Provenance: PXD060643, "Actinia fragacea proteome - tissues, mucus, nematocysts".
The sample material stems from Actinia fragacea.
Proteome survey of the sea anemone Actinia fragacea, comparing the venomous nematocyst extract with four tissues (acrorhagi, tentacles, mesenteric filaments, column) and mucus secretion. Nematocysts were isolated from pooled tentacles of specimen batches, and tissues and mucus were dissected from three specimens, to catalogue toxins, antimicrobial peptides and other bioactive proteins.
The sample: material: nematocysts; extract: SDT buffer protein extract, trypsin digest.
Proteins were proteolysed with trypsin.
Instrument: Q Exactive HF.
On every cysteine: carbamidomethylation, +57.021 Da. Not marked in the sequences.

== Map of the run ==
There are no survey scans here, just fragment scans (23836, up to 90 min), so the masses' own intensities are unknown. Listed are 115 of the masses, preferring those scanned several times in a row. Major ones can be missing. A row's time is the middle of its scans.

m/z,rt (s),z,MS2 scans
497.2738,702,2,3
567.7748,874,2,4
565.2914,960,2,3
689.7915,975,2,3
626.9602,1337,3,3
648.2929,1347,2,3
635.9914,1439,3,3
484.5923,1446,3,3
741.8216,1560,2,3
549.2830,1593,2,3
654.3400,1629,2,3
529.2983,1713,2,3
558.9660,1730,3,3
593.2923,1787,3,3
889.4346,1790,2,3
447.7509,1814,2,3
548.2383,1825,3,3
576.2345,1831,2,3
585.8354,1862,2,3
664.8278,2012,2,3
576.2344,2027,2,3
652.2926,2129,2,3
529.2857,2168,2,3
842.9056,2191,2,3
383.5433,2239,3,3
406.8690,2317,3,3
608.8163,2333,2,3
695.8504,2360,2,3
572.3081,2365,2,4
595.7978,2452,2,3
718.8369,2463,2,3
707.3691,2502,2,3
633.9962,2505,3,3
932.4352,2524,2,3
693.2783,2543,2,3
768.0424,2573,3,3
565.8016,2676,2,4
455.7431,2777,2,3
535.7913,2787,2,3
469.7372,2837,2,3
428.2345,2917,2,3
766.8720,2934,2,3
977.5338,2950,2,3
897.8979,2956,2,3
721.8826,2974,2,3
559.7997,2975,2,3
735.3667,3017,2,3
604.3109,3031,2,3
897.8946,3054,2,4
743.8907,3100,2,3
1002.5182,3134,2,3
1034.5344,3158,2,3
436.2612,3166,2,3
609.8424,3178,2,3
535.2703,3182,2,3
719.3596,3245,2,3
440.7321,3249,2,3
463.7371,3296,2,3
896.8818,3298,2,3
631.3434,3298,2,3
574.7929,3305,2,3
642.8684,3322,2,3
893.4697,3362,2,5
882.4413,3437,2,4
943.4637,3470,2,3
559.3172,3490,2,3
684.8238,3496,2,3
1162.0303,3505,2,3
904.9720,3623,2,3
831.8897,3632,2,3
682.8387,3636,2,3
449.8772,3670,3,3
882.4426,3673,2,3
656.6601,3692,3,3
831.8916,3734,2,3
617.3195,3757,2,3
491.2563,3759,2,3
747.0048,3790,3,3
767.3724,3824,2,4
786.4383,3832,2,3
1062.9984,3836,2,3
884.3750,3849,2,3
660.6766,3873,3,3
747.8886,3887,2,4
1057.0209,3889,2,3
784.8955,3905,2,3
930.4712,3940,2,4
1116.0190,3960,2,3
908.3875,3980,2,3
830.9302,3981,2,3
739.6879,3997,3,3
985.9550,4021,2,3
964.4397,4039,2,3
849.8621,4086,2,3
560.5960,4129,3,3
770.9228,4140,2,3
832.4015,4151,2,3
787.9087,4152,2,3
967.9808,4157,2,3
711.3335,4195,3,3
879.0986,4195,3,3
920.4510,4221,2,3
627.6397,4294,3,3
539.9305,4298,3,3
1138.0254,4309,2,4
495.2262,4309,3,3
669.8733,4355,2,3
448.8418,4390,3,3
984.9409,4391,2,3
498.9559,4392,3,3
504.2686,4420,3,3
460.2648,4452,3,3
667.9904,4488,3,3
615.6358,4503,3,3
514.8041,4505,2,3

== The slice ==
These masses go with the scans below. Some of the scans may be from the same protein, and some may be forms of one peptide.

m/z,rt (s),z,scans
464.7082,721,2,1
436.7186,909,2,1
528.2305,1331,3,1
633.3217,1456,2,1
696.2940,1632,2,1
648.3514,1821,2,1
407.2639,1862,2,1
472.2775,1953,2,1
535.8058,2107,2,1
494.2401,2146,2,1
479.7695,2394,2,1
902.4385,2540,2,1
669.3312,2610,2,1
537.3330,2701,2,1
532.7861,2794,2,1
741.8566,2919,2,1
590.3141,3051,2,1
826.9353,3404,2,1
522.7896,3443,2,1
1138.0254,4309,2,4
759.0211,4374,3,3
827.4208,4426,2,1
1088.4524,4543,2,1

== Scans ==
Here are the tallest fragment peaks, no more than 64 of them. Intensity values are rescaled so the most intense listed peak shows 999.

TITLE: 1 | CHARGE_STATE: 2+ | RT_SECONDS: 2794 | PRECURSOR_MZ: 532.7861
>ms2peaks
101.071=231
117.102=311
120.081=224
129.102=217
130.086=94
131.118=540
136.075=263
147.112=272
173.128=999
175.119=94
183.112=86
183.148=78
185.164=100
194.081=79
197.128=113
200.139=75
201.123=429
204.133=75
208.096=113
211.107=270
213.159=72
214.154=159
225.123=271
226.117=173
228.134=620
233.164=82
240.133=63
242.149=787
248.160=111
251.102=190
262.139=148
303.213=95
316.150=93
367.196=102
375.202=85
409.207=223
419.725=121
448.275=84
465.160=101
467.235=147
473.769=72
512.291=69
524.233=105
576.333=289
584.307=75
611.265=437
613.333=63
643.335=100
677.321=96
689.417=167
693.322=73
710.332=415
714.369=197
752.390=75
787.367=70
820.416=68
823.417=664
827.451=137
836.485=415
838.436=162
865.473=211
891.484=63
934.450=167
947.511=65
Best match: LQIVSDFDK [almost certain, 99%]
Identified fragments: 242.15 -> b2; 823.42 -> y7; 611.27 -> y5; 710.33 -> y6; 147.11 -> y1; 225.12 -> b2-17; 101.07 -> Imm-Q; 120.08 -> Imm-F; 409.21 -> y3; 129.10 -> y1-18; 934.45 -> y8-17; 214.15 -> a2; 262.14 -> y2; 467.24 -> y8-18(2+); 524.23 -> y4; 465.16 -> internal SDFD; 130.09 -> y1-17

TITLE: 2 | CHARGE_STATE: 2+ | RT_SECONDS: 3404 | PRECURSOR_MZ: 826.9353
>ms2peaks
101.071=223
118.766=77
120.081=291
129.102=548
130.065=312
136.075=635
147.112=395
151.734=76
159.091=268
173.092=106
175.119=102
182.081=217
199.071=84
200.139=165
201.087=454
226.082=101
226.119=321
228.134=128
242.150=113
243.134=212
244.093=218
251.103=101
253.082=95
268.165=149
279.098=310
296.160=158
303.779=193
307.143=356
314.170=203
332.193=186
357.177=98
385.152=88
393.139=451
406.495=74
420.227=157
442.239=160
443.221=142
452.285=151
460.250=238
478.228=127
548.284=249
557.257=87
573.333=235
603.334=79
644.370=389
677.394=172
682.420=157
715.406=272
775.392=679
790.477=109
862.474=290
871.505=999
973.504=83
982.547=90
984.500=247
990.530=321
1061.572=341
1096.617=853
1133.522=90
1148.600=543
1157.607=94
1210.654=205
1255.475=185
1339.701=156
Best match: EALENPQPLLQLCK [almost certain, 99%]
Identified fragments: 871.51 -> y7; 1096.62 -> y9; 129.10 -> y1-18; 201.09 -> b2; 147.11 -> y1; 307.14 -> y2; 548.28 -> y4; 101.07 -> Imm-Q; 1210.65 -> y10; 314.17 -> b3; 677.39 -> internal PQPLLQ; 296.16 -> b3-18; 420.23 -> y3; 1339.70 -> y11; 452.29 -> internal QPLL; 173.09 -> a2; 357.18 -> internal LEN; 557.26 -> b5

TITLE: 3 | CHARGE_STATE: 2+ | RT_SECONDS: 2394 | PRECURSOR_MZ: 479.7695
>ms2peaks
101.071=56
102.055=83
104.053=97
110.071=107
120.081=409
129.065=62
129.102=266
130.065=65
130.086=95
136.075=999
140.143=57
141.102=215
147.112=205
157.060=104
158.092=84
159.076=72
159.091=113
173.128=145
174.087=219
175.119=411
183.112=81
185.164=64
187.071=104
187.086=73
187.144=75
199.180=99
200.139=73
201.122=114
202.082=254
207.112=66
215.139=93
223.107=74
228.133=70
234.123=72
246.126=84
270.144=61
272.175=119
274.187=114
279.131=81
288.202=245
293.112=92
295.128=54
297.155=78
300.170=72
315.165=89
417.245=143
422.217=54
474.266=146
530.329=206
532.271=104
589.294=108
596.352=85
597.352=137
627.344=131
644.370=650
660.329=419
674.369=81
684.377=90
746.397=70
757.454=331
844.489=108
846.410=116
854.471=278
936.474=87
Best match: NSLNLELR [almost certain, 99%]
Identified fragments: 644.37 -> y5; 175.12 -> y1; 757.45 -> y6; 202.08 -> b2; 288.20 -> y2; 174.09 -> a2; 530.33 -> y4; 417.25 -> y3; 627.34 -> y5-17; 844.49 -> y7; 315.17 -> b3; 158.09 -> y1-17; 102.06 -> Imm-E; 297.16 -> b3-18

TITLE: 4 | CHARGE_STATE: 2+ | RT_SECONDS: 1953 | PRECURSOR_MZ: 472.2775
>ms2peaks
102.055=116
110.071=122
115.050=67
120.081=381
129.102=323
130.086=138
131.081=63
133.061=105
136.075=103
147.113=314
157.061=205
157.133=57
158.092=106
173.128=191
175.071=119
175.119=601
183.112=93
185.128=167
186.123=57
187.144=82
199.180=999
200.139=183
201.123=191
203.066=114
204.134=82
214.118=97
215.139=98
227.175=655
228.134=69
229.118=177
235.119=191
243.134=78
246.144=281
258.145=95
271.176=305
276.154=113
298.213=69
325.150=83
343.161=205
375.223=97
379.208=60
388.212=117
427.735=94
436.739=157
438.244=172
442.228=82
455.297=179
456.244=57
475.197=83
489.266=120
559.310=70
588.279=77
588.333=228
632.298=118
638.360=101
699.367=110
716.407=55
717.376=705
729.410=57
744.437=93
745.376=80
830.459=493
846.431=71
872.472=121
Best match: ILEVNVEK [almost certain, 99%]
Identified fragments: 199.18 -> a2; 717.38 -> y6; 227.18 -> b2; 830.46 -> y7; 129.10 -> y1-18; 147.11 -> y1; 588.33 -> y5; 343.16 -> internal EVN; 130.09 -> y1-17; 489.27 -> y4; 102.06 -> Imm-E; 276.15 -> y2; 699.37 -> y6-18; 375.22 -> y3; 258.15 -> y2-18; 325.15 -> internal EVN-18; 442.23 -> internal EVNV; 456.24 -> internal LEVN

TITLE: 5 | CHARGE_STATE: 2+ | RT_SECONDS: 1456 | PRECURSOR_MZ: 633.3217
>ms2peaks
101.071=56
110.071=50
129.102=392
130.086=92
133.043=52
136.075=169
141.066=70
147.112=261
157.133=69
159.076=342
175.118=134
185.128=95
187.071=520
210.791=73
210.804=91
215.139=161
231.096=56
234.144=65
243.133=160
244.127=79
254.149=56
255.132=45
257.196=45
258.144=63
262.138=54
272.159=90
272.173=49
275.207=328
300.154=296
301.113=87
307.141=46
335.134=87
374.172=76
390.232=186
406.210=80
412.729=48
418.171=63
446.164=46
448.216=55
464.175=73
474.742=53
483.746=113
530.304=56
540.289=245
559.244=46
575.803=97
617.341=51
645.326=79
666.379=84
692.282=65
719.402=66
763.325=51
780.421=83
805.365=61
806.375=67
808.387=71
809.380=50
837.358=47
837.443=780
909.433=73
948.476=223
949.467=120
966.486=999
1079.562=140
Best match: DAIEGNYIDKK [almost certain, 99%]
Identified fragments: 966.49 -> y8; 837.44 -> y7; 187.07 -> b2; 129.10 -> y1-18; 159.08 -> a2; 275.21 -> y2; 300.15 -> b3; 147.11 -> y1; 540.29 -> y9(2+); 948.48 -> y8-18; 390.23 -> y3; 136.08 -> Imm-Y; 215.14 -> internal IE-28; 243.13 -> internal IE; 1079.56 -> y9; 949.47 -> y8-17; 483.75 -> y8(2+); 575.80 -> y10(2+); 185.13 -> internal AI; 130.09 -> y1-17; 272.16 -> a3; 301.11 -> internal EGN; 335.13 -> internal GNY; 666.38 -> y5; 780.42 -> y6; 244.13 -> internal DK; 464.18 -> internal EGNY; 157.13 -> internal AI-28; 448.22 -> internal GNYI; 474.74 -> y8-18(2+); 763.33 -> b7; 257.20 -> y2-18

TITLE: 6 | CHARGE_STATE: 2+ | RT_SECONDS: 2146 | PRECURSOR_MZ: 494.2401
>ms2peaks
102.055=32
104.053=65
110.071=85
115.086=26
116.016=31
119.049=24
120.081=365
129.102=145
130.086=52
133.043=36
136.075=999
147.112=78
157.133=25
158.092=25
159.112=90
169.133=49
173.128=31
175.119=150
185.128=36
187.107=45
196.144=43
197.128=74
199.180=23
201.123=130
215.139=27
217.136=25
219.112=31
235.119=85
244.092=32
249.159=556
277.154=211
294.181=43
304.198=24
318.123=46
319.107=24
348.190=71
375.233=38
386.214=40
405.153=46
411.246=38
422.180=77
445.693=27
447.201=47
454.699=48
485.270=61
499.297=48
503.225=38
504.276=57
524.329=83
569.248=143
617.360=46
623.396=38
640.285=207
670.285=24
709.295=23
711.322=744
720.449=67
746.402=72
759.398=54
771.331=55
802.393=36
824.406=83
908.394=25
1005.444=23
Best match: YLAAFSCR [almost certain, 99%]
Identified fragments: 136.08 -> Imm-Y; 711.32 -> y6; 249.16 -> a2; 120.08 -> Imm-F; 277.15 -> b2; 640.29 -> y5; 175.12 -> y1; 569.25 -> y4; 824.41 -> y7; 422.18 -> y3; 348.19 -> b3; 405.15 -> y3-17; 318.12 -> y2-17; 185.13 -> internal LA; 133.04 -> Imm-C(cam); 219.11 -> internal AF; 157.13 -> internal LA-28; 158.09 -> y1-17

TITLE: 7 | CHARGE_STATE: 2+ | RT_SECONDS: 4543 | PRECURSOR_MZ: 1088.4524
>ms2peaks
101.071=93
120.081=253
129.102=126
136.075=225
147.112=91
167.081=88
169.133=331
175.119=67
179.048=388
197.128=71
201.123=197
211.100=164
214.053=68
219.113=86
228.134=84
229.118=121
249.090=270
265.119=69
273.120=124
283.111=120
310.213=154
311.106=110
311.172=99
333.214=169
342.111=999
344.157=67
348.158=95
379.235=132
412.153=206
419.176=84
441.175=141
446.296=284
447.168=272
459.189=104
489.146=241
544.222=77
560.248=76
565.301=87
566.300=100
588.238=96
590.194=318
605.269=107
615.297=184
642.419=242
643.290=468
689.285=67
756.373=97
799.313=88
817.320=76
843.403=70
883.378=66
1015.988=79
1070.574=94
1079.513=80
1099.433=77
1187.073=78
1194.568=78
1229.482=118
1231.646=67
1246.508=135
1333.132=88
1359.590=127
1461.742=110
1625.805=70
Best match: TGNANFTYDDFIQVTM(ox)YC [almost certain, 99%]
Identified fragments: 342.11 -> y2; 179.05 -> y1; 590.19 -> y4; 120.08 -> Imm-F; 489.15 -> y3; 136.08 -> Imm-Y; 412.15 -> internal TM(ox)Y; 441.18 -> b5-17; 1246.51 -> b11; 1359.59 -> b12; 273.12 -> b3; 1229.48 -> b11-17; 605.27 -> b6; 588.24 -> b6-17; 348.16 -> internal VTM(ox); 101.07 -> Imm-Q; 799.31 -> y6-18; 1099.43 -> b10; 817.32 -> y6; 689.29 -> b7-17; 344.16 -> b4

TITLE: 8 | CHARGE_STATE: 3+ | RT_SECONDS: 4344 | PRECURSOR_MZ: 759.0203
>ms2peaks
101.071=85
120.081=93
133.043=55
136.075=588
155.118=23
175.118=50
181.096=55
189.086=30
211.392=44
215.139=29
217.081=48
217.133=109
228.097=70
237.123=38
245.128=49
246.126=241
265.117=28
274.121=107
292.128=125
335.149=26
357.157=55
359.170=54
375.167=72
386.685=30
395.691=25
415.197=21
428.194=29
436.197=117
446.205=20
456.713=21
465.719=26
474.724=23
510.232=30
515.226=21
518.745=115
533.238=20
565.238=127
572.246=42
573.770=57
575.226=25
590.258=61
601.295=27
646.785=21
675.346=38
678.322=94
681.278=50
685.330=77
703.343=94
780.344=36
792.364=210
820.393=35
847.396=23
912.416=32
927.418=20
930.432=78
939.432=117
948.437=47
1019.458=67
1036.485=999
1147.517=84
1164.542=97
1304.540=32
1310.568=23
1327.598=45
Best match: CLTASGISGTYQPFNLETCR [almost certain, 99%]
Identified fragments: 1036.49 -> y8; 136.08 -> Imm-Y; 246.13 -> a2; 792.36 -> y6; 565.24 -> y4; 292.13 -> internal YQ; 436.20 -> y3; 939.43 -> y7; 518.75 -> y8(2+); 217.13 -> internal PF-28; 274.12 -> b2; 1164.54 -> y9; 678.32 -> y5; 703.34 -> b7; 120.08 -> Imm-F; 101.07 -> Imm-Q; 1147.52 -> y9-17; 930.43 -> b10-18; 685.33 -> b7-18; 375.17 -> b3; 1019.46 -> y8-17; 590.26 -> b6; 573.77 -> y9-18(2+); 357.16 -> b3-18; 133.04 -> a1; 359.17 -> internal PFN; 175.12 -> y1; 245.13 -> internal PF; 948.44 -> b10; 1327.60 -> y10; 572.25 -> b6-18; 675.35 -> a7; 237.12 -> internal TY-28; 510.23 -> y8-17(2+); 215.14 -> internal LT; 428.19 -> b4-18; 265.12 -> internal TY; 601.30 -> internal PFNLE; 335.15 -> y2; 1310.57 -> y10-17; 847.40 -> b9; 515.23 -> b5-18; 533.24 -> b5; 446.21 -> b4

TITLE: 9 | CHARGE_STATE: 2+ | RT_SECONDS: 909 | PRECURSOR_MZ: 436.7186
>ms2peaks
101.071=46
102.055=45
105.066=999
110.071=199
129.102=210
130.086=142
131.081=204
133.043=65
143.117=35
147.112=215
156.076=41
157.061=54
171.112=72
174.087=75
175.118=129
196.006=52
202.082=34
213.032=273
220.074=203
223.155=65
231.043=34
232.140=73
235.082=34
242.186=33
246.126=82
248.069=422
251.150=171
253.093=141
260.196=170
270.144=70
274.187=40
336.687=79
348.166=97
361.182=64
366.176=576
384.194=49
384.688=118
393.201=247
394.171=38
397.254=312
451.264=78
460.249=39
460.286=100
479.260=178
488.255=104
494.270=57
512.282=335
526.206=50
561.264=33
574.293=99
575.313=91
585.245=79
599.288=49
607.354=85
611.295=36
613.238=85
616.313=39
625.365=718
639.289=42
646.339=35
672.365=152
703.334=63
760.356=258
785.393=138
Best match: SCLDHLK [almost certain, 99%]
Identified fragments: 625.37 -> y5; 366.18 -> internal LDH; 248.07 -> b2; 512.28 -> y4; 397.25 -> y3; 393.20 -> y6(2+); 147.11 -> y1; 129.10 -> y1-18; 220.07 -> a2; 110.07 -> Imm-H; 479.26 -> internal LDHL; 260.20 -> y2; 130.09 -> y1-17; 785.39 -> y6; 384.69 -> y6-17(2+); 607.35 -> y5-18; 613.24 -> b5; 585.25 -> a5; 133.04 -> Imm-C(cam); 494.27 -> y4-18; 526.21 -> internal CLDH; 384.19 -> y6-18(2+); 242.19 -> y2-18

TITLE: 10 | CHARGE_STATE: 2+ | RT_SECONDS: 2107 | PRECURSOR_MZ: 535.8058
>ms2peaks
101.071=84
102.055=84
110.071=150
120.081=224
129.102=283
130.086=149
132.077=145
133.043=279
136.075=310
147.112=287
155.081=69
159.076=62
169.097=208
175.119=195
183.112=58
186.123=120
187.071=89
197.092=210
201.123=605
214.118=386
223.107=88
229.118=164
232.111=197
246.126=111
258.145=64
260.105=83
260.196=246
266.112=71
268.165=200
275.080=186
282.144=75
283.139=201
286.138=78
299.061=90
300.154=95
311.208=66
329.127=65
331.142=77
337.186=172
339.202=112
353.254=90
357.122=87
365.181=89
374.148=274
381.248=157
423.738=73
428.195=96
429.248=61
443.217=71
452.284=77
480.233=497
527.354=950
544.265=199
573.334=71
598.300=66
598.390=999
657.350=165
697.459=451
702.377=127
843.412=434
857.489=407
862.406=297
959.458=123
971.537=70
Best match: VNCVAPGIIK [almost certain, 99%]
Identified fragments: 598.39 -> y6; 527.35 -> y5; 697.46 -> y7; 857.49 -> y8; 214.12 -> b2; 147.11 -> y1; 129.10 -> y1-18; 133.04 -> Imm-C(cam); 374.15 -> b3; 260.20 -> y2; 197.09 -> b2-17; 268.17 -> internal VAP; 381.25 -> internal PGII; 130.09 -> y1-17; 186.12 -> a2; 339.20 -> internal APGI; 428.20 -> internal CVAP; 357.12 -> b3-17; 331.14 -> internal CVA; 971.54 -> y9; 429.25 -> y8(2+)
Probable co-eluting peptide: DLGELTMHR (2+), giving 175.12 -> y1; 229.12 -> b2; 286.14 -> b3; 443.22 -> y3; 544.27 -> y4; 657.35 -> y5; 843.41 -> y7

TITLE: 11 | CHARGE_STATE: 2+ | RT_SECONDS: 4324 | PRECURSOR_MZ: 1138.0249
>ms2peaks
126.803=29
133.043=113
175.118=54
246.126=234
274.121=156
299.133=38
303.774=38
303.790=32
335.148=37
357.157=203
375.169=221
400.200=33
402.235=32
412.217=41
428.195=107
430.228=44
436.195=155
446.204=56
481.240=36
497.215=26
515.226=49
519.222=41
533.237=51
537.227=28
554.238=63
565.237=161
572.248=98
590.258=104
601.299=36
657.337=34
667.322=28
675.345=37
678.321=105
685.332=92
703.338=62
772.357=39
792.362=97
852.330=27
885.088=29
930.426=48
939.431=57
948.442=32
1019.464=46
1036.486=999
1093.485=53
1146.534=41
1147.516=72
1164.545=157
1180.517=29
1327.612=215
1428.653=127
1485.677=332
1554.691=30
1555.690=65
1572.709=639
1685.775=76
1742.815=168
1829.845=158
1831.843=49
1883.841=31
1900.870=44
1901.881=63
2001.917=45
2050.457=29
The same neutral mass as scan 8, in a different charge state and at about the same time. Recurring here: that scan's y3, y4, y5, y6, y7, y8, y9 and y10.
Best match: CLTASGISGTYQPFNLETCR [almost certain, 99%]
Identified fragments: 1036.49 -> y8; 1572.71 -> y13; 1485.68 -> y12; 246.13 -> a2; 375.17 -> b3; 1327.61 -> y10; 357.16 -> b3-18; 1742.82 -> y15; 565.24 -> y4; 1829.85 -> y16; 1164.55 -> y9; 274.12 -> b2; 436.20 -> y3; 1428.65 -> y11; 133.04 -> a1; 428.20 -> b4-18; 678.32 -> y5; 590.26 -> b6; 572.25 -> b6-18; 792.36 -> y6; 685.33 -> b7-18; 1685.78 -> y14; 1147.52 -> y9-17; 1555.69 -> y13-17; 1901.88 -> y17 13C; 703.34 -> b7; 939.43 -> y7; 446.20 -> b4; 175.12 -> y1; 1093.49 -> b11-18; 533.24 -> b5; 515.23 -> b5-18; 930.43 -> b10-18; 1019.46 -> y8-17; 2001.92 -> y18; 1900.87 -> y17; 1146.53 -> y9-18; 772.36 -> b8-18; 335.15 -> y2; 675.35 -> a7; 601.30 -> internal PFNLE; 948.44 -> b10; 1883.84 -> y17-17; 1554.69 -> y13-18

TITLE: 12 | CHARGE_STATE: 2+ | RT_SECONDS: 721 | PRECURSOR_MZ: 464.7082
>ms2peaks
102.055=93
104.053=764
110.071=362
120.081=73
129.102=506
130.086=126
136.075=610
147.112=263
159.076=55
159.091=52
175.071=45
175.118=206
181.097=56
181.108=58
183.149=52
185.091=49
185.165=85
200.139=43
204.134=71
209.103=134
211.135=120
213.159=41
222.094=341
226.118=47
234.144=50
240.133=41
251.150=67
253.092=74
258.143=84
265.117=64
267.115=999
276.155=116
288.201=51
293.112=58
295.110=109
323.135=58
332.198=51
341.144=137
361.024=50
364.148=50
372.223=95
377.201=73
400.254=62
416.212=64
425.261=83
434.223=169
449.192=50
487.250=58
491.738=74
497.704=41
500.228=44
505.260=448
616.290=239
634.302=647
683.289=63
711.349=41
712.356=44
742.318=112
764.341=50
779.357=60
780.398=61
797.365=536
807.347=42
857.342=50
Best match: MYEAGTEK [almost certain, 99%]
Identified fragments: 267.12 -> a2; 104.05 -> Imm-M; 634.30 -> y6; 136.08 -> Imm-Y; 797.37 -> y7; 129.10 -> y1-18; 505.26 -> y5; 147.11 -> y1; 616.29 -> y6-18; 434.22 -> y4; 209.10 -> y4-17(2+); 130.09 -> y1-17; 276.16 -> y2; 295.11 -> b2; 102.06 -> Imm-E; 258.14 -> y2-18; 377.20 -> y3; 416.21 -> y4-18; 265.12 -> internal YE-28; 779.36 -> y7-18; 487.25 -> y5-18; 293.11 -> internal YE; 159.08 -> internal GT; 364.15 -> internal YEA

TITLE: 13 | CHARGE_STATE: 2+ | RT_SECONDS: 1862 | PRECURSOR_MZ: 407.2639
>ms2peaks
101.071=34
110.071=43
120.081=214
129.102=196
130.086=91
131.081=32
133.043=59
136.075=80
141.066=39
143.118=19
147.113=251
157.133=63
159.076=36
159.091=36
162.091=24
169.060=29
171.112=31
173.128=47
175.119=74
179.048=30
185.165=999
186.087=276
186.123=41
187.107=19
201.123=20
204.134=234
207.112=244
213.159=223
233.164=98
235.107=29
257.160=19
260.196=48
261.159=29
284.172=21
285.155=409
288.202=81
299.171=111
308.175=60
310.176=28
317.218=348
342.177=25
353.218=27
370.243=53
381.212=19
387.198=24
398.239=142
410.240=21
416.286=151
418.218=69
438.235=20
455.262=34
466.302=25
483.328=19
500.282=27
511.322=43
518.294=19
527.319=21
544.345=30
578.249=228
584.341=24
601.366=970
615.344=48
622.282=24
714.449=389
Best match: VLGQVLGK [almost certain, 99%]
Identified fragments: 185.17 -> a2; 601.37 -> y6; 285.16 -> internal GQV; 714.45 -> y7; 317.22 -> y3; 186.09 -> internal GQ; 147.11 -> y1; 204.13 -> y2; 213.16 -> b2; 129.10 -> y1-18; 416.29 -> y4; 398.24 -> b4; 299.17 -> internal LGQ; 130.09 -> y1-17; 370.24 -> a4; 186.12 -> y2-18; 101.07 -> Imm-Q; 171.11 -> internal LG; 544.35 -> y5; 584.34 -> y6-17; 527.32 -> y5-17; 187.11 -> y2-17; 381.21 -> b4-17; 143.12 -> internal LG-28

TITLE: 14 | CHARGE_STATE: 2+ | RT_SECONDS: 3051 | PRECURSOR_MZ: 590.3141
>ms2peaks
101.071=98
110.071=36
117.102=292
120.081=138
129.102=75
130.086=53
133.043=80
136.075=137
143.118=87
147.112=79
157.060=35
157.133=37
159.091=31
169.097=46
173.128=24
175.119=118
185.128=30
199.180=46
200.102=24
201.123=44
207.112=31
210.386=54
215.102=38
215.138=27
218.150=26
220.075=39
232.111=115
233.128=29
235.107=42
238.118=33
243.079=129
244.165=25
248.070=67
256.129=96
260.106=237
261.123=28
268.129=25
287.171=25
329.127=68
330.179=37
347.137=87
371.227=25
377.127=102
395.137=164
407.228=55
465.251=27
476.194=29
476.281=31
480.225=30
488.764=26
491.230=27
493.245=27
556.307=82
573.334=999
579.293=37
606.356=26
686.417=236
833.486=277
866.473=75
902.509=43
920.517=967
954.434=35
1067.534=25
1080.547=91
Best match: VCSFLPSTIR [almost certain, 99%]
Identified fragments: 573.33 -> y5; 920.52 -> y8; 833.49 -> y7; 260.11 -> b2; 686.42 -> y6; 395.14 -> internal CSF; 120.08 -> Imm-F; 175.12 -> y1; 232.11 -> a2; 377.13 -> internal CSF-18; 1080.55 -> y9; 347.14 -> b3; 556.31 -> y5-17; 133.04 -> Imm-C(cam); 329.13 -> b3-18; 248.07 -> internal CS; 902.51 -> y8-18; 235.11 -> internal SF; 220.08 -> internal CS-28; 476.28 -> y4; 207.11 -> internal SF-28; 476.19 -> b4-18; 215.14 -> internal TI; 287.17 -> y5(2+)

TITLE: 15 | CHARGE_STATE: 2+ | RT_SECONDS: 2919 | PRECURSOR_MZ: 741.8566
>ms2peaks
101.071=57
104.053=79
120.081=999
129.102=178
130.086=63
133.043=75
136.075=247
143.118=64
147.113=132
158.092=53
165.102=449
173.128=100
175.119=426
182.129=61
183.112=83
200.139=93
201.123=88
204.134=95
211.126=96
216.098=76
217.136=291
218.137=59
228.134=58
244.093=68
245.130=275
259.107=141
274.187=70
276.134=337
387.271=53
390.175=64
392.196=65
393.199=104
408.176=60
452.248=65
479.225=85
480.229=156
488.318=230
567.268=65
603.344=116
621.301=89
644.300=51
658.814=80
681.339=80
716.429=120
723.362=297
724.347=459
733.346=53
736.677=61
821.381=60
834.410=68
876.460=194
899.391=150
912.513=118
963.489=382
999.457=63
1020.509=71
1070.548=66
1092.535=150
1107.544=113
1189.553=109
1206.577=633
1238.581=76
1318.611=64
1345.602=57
Best match: MLMSSVNVSNCIK [highly likely, 90%]
Identified fragments: 217.14 -> a2; 245.13 -> b2; 129.10 -> y1-18; 147.11 -> y1; 1107.54 -> y10; 621.30 -> y5; 104.05 -> Imm-M; 1238.58 -> y11; 133.04 -> Imm-C(cam); 1020.51 -> y9; 834.41 -> y7; 130.09 -> y1-17; 733.35 -> precursor-17(2+)
Probable co-eluting peptide: FQNESCLDTLVR (2+), giving 175.12 -> y1; 274.19 -> y2; 276.13 -> b2; 387.27 -> y3; 390.18 -> b3; 488.32 -> y4; 603.34 -> y5; 716.43 -> y6; 876.46 -> y7; 963.49 -> y8; 1092.54 -> y9; 1206.58 -> y10

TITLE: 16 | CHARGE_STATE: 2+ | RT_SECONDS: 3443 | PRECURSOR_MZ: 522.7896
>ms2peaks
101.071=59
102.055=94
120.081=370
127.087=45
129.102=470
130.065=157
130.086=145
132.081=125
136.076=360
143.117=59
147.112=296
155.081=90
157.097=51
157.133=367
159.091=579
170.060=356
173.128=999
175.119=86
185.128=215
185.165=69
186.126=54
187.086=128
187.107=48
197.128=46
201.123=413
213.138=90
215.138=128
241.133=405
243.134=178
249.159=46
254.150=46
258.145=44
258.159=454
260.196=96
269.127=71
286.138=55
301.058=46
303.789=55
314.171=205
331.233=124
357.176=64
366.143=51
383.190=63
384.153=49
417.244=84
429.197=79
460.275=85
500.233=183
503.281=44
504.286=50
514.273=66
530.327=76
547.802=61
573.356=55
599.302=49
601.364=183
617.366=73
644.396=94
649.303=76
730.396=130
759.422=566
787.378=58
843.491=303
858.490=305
Best match: WVDALEAIK [almost certain, 99%]
Identified fragments: 159.09 -> Imm-W; 759.42 -> y7; 129.10 -> y1-18; 258.16 -> a2; 858.49 -> y8; 147.11 -> y1; 314.17 -> internal ALE; 130.09 -> y1-17; 331.23 -> y3; 260.20 -> y2; 102.06 -> Imm-E; 644.40 -> y6; 460.28 -> y4; 429.20 -> internal DALE; 514.27 -> precursor-17(2+); 286.14 -> internal VDA; 573.36 -> y5

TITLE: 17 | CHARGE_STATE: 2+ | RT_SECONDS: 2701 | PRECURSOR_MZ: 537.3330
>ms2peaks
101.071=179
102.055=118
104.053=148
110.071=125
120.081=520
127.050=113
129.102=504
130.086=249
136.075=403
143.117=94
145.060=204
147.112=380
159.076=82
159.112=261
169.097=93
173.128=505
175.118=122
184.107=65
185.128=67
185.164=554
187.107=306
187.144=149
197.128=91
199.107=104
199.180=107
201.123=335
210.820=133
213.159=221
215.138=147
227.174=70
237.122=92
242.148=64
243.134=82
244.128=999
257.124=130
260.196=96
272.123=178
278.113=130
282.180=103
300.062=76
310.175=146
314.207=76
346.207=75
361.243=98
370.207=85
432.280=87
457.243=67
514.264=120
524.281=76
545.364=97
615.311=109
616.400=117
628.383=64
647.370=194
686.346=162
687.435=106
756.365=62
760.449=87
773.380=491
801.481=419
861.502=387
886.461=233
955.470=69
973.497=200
Best match: LVTLSTLAQK [almost certain, 99%]
Identified fragments: 185.16 -> a2; 129.10 -> y1-18; 861.50 -> y8; 147.11 -> y1; 130.09 -> y1-17; 213.16 -> b2; 647.37 -> y6; 101.07 -> Imm-Q; 760.45 -> y7; 314.21 -> b3; 346.21 -> y3

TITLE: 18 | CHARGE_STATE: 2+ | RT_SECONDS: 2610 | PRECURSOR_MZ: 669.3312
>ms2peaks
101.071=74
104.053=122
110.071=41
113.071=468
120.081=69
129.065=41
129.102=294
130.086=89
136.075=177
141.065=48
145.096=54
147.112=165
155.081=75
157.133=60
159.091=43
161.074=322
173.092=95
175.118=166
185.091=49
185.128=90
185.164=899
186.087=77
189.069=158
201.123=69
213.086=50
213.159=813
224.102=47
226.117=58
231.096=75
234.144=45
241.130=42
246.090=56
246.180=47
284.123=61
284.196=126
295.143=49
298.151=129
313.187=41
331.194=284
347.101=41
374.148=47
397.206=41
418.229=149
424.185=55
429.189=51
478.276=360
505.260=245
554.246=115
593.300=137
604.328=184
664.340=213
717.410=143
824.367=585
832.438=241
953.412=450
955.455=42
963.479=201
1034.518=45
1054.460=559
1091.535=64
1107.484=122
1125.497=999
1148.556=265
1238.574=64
Best match: VLATECADFGVR [almost certain, 99%]
Identified fragments: 1125.50 -> y10; 185.16 -> a2; 213.16 -> b2; 824.37 -> y7; 1054.46 -> y9; 953.41 -> y8; 478.28 -> y4; 664.34 -> y6; 175.12 -> y1; 593.30 -> y5; 284.20 -> b3; 1107.48 -> y10-18; 554.25 -> y10-18(2+); 173.09 -> internal AT; 185.13 -> internal LA; 231.10 -> internal TE; 155.08 -> internal AT-18; 120.08 -> Imm-F; 1238.57 -> y11; 157.13 -> internal LA-28; 145.10 -> internal AT-28; 213.09 -> internal TE-18; 347.10 -> internal CAD

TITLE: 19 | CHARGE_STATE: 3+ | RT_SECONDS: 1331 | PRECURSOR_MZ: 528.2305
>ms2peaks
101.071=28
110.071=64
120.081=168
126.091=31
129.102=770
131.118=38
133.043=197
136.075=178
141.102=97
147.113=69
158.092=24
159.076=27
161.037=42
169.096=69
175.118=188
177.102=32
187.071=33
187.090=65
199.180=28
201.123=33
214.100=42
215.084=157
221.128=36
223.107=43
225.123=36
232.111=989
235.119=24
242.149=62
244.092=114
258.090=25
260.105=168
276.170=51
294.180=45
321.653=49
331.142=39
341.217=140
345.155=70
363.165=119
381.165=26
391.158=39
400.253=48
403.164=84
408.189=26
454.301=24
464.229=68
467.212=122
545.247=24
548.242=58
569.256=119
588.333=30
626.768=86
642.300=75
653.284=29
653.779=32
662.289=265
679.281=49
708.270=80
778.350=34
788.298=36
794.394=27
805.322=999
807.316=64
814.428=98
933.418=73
Best match: CVADGFKPCGNSDR [almost certain, 99%]
Identified fragments: 805.32 -> y7; 232.11 -> a2; 662.29 -> y12(2+); 133.04 -> a1; 175.12 -> y1; 120.08 -> Imm-F; 260.11 -> b2; 467.21 -> y8(2+); 569.26 -> y10(2+); 244.09 -> internal ADG; 626.77 -> y11(2+); 403.16 -> y7(2+); 708.27 -> y6; 933.42 -> y8; 548.24 -> y5; 276.17 -> internal FK; 331.14 -> b3; 391.16 -> internal ADGF; 788.30 -> y7-17; 778.35 -> b7; 187.07 -> internal AD; 653.78 -> y12-17(2+); 653.28 -> y12-18(2+); 159.08 -> internal AD-28; 381.17 -> b7-17(2+); 258.09 -> internal PC; 158.09 -> y1-17

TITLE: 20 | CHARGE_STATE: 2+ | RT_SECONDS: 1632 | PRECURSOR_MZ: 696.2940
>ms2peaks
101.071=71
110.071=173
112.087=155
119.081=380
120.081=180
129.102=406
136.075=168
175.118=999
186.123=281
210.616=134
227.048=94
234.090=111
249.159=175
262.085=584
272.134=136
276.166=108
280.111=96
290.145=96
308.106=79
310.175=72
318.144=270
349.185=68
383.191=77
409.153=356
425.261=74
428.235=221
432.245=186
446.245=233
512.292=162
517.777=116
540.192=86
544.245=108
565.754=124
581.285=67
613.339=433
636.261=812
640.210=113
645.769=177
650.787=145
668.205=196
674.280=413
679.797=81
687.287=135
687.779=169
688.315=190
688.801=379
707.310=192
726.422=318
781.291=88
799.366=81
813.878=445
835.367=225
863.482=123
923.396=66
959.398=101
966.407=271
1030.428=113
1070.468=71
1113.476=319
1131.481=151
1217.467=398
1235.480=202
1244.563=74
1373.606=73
Best match: TCFMQYDRDR [almost certain, 99%]
Identified fragments: 175.12 -> y1; 262.09 -> b2; 1217.47 -> b9; 409.15 -> b3; 1113.48 -> y8-17; 966.41 -> y7-17; 446.25 -> y3; 835.37 -> y6-17; 428.24 -> y3-18; 707.31 -> y5-17; 120.08 -> Imm-F; 645.77 -> y9(2+); 687.78 -> precursor-17(2+); 136.08 -> Imm-Y; 112.09 -> Imm-R-17; 272.13 -> y2-18; 687.29 -> precursor-18(2+); 565.75 -> y8(2+); 234.09 -> a2; 544.25 -> y4-17; 280.11 -> internal CF-28; 290.15 -> y2; 540.19 -> b4; 308.11 -> internal CF; 101.07 -> Imm-Q

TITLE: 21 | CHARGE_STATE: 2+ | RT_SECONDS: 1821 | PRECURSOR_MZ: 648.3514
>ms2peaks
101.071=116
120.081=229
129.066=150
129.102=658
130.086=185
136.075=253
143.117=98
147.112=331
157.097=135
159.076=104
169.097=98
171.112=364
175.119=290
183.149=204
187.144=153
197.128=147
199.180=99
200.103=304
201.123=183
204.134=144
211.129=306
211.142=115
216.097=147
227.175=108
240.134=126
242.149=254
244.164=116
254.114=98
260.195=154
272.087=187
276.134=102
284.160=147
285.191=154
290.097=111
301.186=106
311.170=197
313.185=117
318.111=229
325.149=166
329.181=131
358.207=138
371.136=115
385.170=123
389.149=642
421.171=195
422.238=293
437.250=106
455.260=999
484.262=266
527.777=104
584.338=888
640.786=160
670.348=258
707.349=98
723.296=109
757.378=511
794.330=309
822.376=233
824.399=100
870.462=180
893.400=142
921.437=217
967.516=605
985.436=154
Best match: LGASPLSSGAPPGGK [almost certain, 99%]
Identified fragments: 455.26 -> y5; 129.10 -> y1-18; 967.52 -> y11; 757.38 -> y9; 171.11 -> b2; 147.11 -> y1; 484.26 -> y11(2+); 670.35 -> y8; 242.15 -> b3; 311.17 -> b4-18; 130.09 -> y1-17; 870.46 -> y10; 216.10 -> internal GAS; 204.13 -> y2; 358.21 -> y4; 329.18 -> b4; 301.19 -> a4; 527.78 -> y12(2+); 143.12 -> a2

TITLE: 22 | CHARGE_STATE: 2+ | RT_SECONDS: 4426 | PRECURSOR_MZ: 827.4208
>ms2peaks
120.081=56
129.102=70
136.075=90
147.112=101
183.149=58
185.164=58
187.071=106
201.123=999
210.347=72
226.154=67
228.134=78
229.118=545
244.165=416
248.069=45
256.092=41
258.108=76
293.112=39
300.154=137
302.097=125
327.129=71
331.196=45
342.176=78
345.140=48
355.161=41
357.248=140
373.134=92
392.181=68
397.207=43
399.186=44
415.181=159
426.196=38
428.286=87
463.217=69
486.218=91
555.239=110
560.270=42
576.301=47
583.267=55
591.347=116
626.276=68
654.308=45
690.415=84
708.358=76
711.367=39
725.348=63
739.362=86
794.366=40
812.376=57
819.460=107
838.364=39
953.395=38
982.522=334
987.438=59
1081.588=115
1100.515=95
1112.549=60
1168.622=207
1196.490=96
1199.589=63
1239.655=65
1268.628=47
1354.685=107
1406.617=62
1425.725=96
Best match: DIADASVYEVYALPK [almost certain, 99%]
Identified fragments: 201.12 -> a2; 229.12 -> b2; 244.17 -> y2; 982.52 -> y8; 1168.62 -> y10; 415.18 -> b4; 357.25 -> y3; 300.15 -> b3; 591.35 -> y5; 1081.59 -> y9; 555.24 -> b6-18; 819.46 -> y7; 1354.69 -> y12; 187.07 -> internal AD; 147.11 -> y1; 1425.73 -> y13; 486.22 -> b5; 136.08 -> Imm-Y; 428.29 -> y4; 690.42 -> y6; 258.11 -> internal ADA; 129.10 -> y1-18; 463.22 -> internal EVYA; 392.18 -> internal VYE; 226.15 -> y2-18; 1239.66 -> y11; 345.14 -> internal ADAS; 576.30 -> y10-17(2+); 654.31 -> b7-18; 293.11 -> internal YE

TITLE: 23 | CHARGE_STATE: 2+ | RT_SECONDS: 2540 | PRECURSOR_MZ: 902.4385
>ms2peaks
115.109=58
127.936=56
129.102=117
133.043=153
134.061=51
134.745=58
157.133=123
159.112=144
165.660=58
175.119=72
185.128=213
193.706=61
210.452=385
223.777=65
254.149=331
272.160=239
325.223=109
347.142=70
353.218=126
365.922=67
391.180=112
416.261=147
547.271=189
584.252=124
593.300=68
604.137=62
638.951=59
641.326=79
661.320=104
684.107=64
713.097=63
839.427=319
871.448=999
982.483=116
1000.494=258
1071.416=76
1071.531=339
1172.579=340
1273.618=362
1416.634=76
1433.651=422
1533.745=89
Best match: IASVCTTAEPLNGVEDK [highly likely, 90%]
Identified fragments: 871.45 -> y8; 1433.65 -> y13; 1273.62 -> y12; 1172.58 -> y11; 1071.53 -> y10; 254.15 -> b3-18; 1000.49 -> y9; 272.16 -> b3; 185.13 -> b2; 547.27 -> y5; 133.04 -> Imm-C(cam); 353.22 -> b4-18; 157.13 -> a2; 129.10 -> y1-18; 982.48 -> y9-18; 391.18 -> y3; 661.32 -> y6; 1416.63 -> y13-17

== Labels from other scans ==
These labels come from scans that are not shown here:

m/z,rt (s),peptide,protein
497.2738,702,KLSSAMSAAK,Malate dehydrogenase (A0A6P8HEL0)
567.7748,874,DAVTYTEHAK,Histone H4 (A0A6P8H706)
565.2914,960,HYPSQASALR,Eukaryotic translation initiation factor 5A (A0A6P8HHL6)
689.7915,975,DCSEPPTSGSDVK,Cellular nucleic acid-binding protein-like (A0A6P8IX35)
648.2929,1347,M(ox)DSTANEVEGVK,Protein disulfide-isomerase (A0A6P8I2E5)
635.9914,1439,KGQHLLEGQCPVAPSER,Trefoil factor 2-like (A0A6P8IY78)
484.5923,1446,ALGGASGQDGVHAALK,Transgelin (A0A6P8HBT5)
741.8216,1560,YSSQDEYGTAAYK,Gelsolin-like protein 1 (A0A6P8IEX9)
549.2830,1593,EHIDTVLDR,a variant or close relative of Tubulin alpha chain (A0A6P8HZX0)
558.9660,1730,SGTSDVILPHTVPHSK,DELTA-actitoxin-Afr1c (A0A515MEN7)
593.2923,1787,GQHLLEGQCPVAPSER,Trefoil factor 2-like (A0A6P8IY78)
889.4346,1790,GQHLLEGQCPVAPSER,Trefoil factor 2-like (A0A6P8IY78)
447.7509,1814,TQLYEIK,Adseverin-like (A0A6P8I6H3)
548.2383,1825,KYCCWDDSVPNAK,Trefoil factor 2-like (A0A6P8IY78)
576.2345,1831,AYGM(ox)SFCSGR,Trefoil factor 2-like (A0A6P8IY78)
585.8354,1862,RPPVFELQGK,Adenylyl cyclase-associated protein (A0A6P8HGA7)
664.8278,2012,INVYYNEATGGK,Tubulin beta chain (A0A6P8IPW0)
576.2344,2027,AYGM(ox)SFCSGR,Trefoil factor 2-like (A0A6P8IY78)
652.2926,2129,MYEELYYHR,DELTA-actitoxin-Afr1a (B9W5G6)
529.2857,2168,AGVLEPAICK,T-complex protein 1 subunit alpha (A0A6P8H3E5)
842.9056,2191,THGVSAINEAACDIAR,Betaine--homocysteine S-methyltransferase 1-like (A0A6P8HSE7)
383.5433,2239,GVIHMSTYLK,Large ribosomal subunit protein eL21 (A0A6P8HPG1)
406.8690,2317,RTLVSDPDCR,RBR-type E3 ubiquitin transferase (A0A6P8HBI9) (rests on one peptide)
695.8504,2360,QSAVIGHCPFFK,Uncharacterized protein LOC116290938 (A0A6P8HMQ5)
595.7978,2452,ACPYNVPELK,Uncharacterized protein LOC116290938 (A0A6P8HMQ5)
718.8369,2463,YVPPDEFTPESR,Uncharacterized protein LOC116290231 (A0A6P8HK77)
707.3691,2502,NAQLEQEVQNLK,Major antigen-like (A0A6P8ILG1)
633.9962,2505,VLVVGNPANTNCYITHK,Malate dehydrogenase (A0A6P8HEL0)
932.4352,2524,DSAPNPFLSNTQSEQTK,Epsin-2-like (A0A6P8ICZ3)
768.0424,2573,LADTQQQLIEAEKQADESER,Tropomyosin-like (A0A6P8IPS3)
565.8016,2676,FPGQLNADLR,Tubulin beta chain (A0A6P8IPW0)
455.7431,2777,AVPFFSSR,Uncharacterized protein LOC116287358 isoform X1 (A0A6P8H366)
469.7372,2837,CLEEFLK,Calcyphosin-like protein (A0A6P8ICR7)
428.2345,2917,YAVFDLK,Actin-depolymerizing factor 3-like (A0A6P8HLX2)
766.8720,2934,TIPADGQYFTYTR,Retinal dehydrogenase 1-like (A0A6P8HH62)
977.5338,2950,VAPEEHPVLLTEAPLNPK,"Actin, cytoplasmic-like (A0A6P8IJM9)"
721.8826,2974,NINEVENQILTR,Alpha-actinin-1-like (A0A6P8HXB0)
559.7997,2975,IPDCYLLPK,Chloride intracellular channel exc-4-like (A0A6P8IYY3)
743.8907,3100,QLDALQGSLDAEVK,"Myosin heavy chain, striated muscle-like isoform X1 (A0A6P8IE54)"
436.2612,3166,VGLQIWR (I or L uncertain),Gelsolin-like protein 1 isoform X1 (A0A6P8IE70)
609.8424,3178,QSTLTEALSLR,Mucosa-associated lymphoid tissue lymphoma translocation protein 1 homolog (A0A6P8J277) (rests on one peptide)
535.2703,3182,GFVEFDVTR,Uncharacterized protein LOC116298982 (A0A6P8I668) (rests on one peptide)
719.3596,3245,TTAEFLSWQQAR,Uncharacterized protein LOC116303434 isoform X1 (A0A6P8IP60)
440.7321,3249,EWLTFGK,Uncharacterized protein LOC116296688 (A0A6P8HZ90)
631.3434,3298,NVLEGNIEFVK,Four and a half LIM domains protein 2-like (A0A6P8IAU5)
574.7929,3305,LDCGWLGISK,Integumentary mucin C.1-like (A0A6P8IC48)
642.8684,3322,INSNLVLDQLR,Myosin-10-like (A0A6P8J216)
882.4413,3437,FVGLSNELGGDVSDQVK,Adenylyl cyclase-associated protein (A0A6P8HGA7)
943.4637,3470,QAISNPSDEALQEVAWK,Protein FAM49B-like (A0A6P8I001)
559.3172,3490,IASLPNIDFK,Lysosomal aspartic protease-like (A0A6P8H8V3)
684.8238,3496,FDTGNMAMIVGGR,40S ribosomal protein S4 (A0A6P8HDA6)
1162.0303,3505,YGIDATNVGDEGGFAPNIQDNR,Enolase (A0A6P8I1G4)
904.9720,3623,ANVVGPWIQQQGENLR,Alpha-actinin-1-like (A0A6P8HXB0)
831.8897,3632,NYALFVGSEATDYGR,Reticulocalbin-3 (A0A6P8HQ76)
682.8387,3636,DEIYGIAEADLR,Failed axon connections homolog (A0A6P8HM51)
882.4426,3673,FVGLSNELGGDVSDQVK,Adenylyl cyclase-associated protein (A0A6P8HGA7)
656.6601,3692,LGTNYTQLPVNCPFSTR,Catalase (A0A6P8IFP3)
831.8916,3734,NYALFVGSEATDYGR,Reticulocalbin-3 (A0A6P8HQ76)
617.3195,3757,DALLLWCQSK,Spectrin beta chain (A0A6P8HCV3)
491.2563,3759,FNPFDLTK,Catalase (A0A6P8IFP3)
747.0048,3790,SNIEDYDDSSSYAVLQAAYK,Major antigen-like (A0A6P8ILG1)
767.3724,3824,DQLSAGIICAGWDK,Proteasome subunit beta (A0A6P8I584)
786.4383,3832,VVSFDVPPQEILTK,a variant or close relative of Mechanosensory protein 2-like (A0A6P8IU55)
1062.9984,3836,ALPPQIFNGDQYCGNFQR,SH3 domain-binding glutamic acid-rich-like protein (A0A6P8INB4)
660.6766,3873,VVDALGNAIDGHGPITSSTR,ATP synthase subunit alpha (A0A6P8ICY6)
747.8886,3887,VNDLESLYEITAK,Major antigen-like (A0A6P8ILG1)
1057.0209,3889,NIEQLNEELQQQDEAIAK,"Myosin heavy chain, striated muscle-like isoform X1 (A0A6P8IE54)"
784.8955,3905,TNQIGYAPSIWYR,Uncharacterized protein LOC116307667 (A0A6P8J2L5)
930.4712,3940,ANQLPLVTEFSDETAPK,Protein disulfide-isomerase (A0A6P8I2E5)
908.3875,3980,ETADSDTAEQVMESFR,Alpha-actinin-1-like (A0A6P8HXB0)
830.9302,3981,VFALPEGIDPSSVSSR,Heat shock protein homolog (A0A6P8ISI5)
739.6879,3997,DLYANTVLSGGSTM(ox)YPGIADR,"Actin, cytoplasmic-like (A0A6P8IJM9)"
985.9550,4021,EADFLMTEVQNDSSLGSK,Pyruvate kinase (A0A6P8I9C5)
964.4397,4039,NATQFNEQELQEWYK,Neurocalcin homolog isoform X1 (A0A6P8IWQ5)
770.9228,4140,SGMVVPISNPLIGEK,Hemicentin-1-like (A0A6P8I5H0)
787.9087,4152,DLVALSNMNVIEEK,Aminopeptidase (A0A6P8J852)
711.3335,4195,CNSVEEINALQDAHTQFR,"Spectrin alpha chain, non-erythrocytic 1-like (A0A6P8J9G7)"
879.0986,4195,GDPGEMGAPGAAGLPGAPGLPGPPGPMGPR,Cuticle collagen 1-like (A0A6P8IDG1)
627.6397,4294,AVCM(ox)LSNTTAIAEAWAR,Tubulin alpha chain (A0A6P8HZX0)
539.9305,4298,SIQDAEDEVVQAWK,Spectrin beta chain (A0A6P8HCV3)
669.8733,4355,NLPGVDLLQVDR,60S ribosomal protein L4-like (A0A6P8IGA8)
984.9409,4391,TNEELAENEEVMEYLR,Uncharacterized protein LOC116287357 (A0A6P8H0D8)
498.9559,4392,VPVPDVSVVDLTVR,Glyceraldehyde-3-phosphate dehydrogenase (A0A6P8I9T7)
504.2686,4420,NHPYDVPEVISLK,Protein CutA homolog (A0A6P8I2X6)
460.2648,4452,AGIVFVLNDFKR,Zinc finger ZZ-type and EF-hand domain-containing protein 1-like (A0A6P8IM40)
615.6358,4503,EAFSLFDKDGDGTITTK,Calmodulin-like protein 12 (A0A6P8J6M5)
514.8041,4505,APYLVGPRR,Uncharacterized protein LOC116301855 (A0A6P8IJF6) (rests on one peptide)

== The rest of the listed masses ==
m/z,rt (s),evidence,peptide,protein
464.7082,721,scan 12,MYEAGTEK,5'-nucleotidase (A0A6P8IMA7)
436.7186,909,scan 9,SCLDHLK,Uncharacterized protein LOC116301872 isoform X1 (A0A6P8IJ57)
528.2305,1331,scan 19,CVADGFKPCGNSDR,Uncharacterized protein LOC116288606 (A0A6P8H717)
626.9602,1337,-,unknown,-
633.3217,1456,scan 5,DAIEGNYIDKK,Small ribosomal subunit protein uS17 (A0A6P8ICF9)
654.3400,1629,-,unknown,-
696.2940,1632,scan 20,TCFMQYDRDR,Sorcin-like isoform X1 (A0A6P8IVC6)
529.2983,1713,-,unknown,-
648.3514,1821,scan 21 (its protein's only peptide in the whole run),LGASPLSSGAPPGGK,Transducin-like enhancer protein 1 isoform X1 (A0A6P8HCW6) (rests on one peptide)
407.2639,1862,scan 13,VLGQVLGK,Small ribosomal subunit protein uS17 (A0A6P8ICF9)
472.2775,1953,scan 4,ILEVNVEK,DnaJ homolog subfamily A member 2-like (A0A6P8IJI2)
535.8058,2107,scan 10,VNCVAPGIIK,Dehydrogenase/reductase SDR family member 4-like (A0A6P8I9N7)
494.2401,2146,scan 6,YLAAFSCR,Uncharacterized protein LOC116288606 (A0A6P8H717)
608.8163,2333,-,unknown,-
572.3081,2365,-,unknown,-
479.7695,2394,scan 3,NSLNLELR,Rabankyrin-5-like (A0A6P8I0Z8)
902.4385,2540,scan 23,IASVCTTAEPLNGVEDK,Dipeptidyl peptidase 3 (A0A6P8IXL7)
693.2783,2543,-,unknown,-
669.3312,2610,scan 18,VLATECADFGVR,Dehydrogenase/reductase SDR family member 4-like (A0A6P8I9N7)
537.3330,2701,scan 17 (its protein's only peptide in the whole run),LVTLSTLAQK,Oxysterol-binding protein-related protein 1-like (A0A6P8HNG0) (rests on one peptide)
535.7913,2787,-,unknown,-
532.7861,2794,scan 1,LQIVSDFDK,5'-nucleotidase (A0A6P8IMA7)
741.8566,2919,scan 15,MLMSSVNVSNCIK,Rabankyrin-5-like (A0A6P8I0Z8)
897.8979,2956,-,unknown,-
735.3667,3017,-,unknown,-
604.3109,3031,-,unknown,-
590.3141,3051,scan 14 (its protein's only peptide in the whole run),VCSFLPSTIR,Prosaposin-like (A0A6P8I3B0) (rests on one peptide)
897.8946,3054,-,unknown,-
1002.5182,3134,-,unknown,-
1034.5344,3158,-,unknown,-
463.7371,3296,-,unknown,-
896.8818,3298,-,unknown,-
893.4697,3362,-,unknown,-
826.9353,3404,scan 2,EALENPQPLLQLCK,Ankyrin repeat and SOCS box protein 13-like (A0A6P8ICS3)
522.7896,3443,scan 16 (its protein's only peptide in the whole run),WVDALEAIK,Ceramide transfer protein-like (A0A6P8I340) (rests on one peptide)
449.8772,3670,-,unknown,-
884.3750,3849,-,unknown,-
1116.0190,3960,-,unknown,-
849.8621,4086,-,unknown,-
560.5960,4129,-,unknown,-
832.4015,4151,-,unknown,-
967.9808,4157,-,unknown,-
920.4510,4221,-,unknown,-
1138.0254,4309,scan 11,CLTASGISGTYQPFNLETCR,Sorcin-like isoform X1 (A0A6P8IVC6)
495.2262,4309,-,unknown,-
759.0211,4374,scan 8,CLTASGISGTYQPFNLETCR,Sorcin-like isoform X1 (A0A6P8IVC6)
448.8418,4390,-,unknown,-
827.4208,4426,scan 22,DIADASVYEVYALPK,40S ribosomal protein S26 (A0A6P8HSM3)
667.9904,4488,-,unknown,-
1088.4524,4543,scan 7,TGNANFTYDDFIQVTM(ox)YC,Sorcin-like isoform X1 (A0A6P8IVC6)

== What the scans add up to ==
- Scans 1 and 12: 2 peptides of 5'-nucleotidase (LOC116302708, A0A6P8IMA7, Actinia tenebrosa). These scans cover residues 70-86 of its 331 residues.
- Scans 3 and 15: 2 peptides of Rabankyrin-5-like (LOC116297181, A0A6P8I0Z8, Actinia tenebrosa). These scans cover residues 157-169 and 401-408 of its 1328 residues.
- Scans 5 and 13: 2 peptides of Small ribosomal subunit protein uS17 (LOC116298382, A0A6P8ICF9, Actinia tenebrosa). These scans cover residues 22-29 and 48-58 of its 160 residues.
- Scans 6 and 19: 2 peptides of Uncharacterized protein LOC116288606 (LOC116288606, A0A6P8H717, Actinia tenebrosa). These scans cover residues 77-84 and 124-137 of its 412 residues.
- Scans 7, 8, 11 and 20: 3 peptides of Sorcin-like isoform X1 (LOC116305206, A0A6P8IVC6, Actinia tenebrosa). These scans cover residues 49-68, 99-108 and 173-190 of its 190 residues.
- Scans 10 and 18: 2 peptides of Dehydrogenase/reductase SDR family member 4-like (LOC116300110, A0A6P8I9N7, Actinia tenebrosa). These scans cover residues 194-215 of its 277 residues.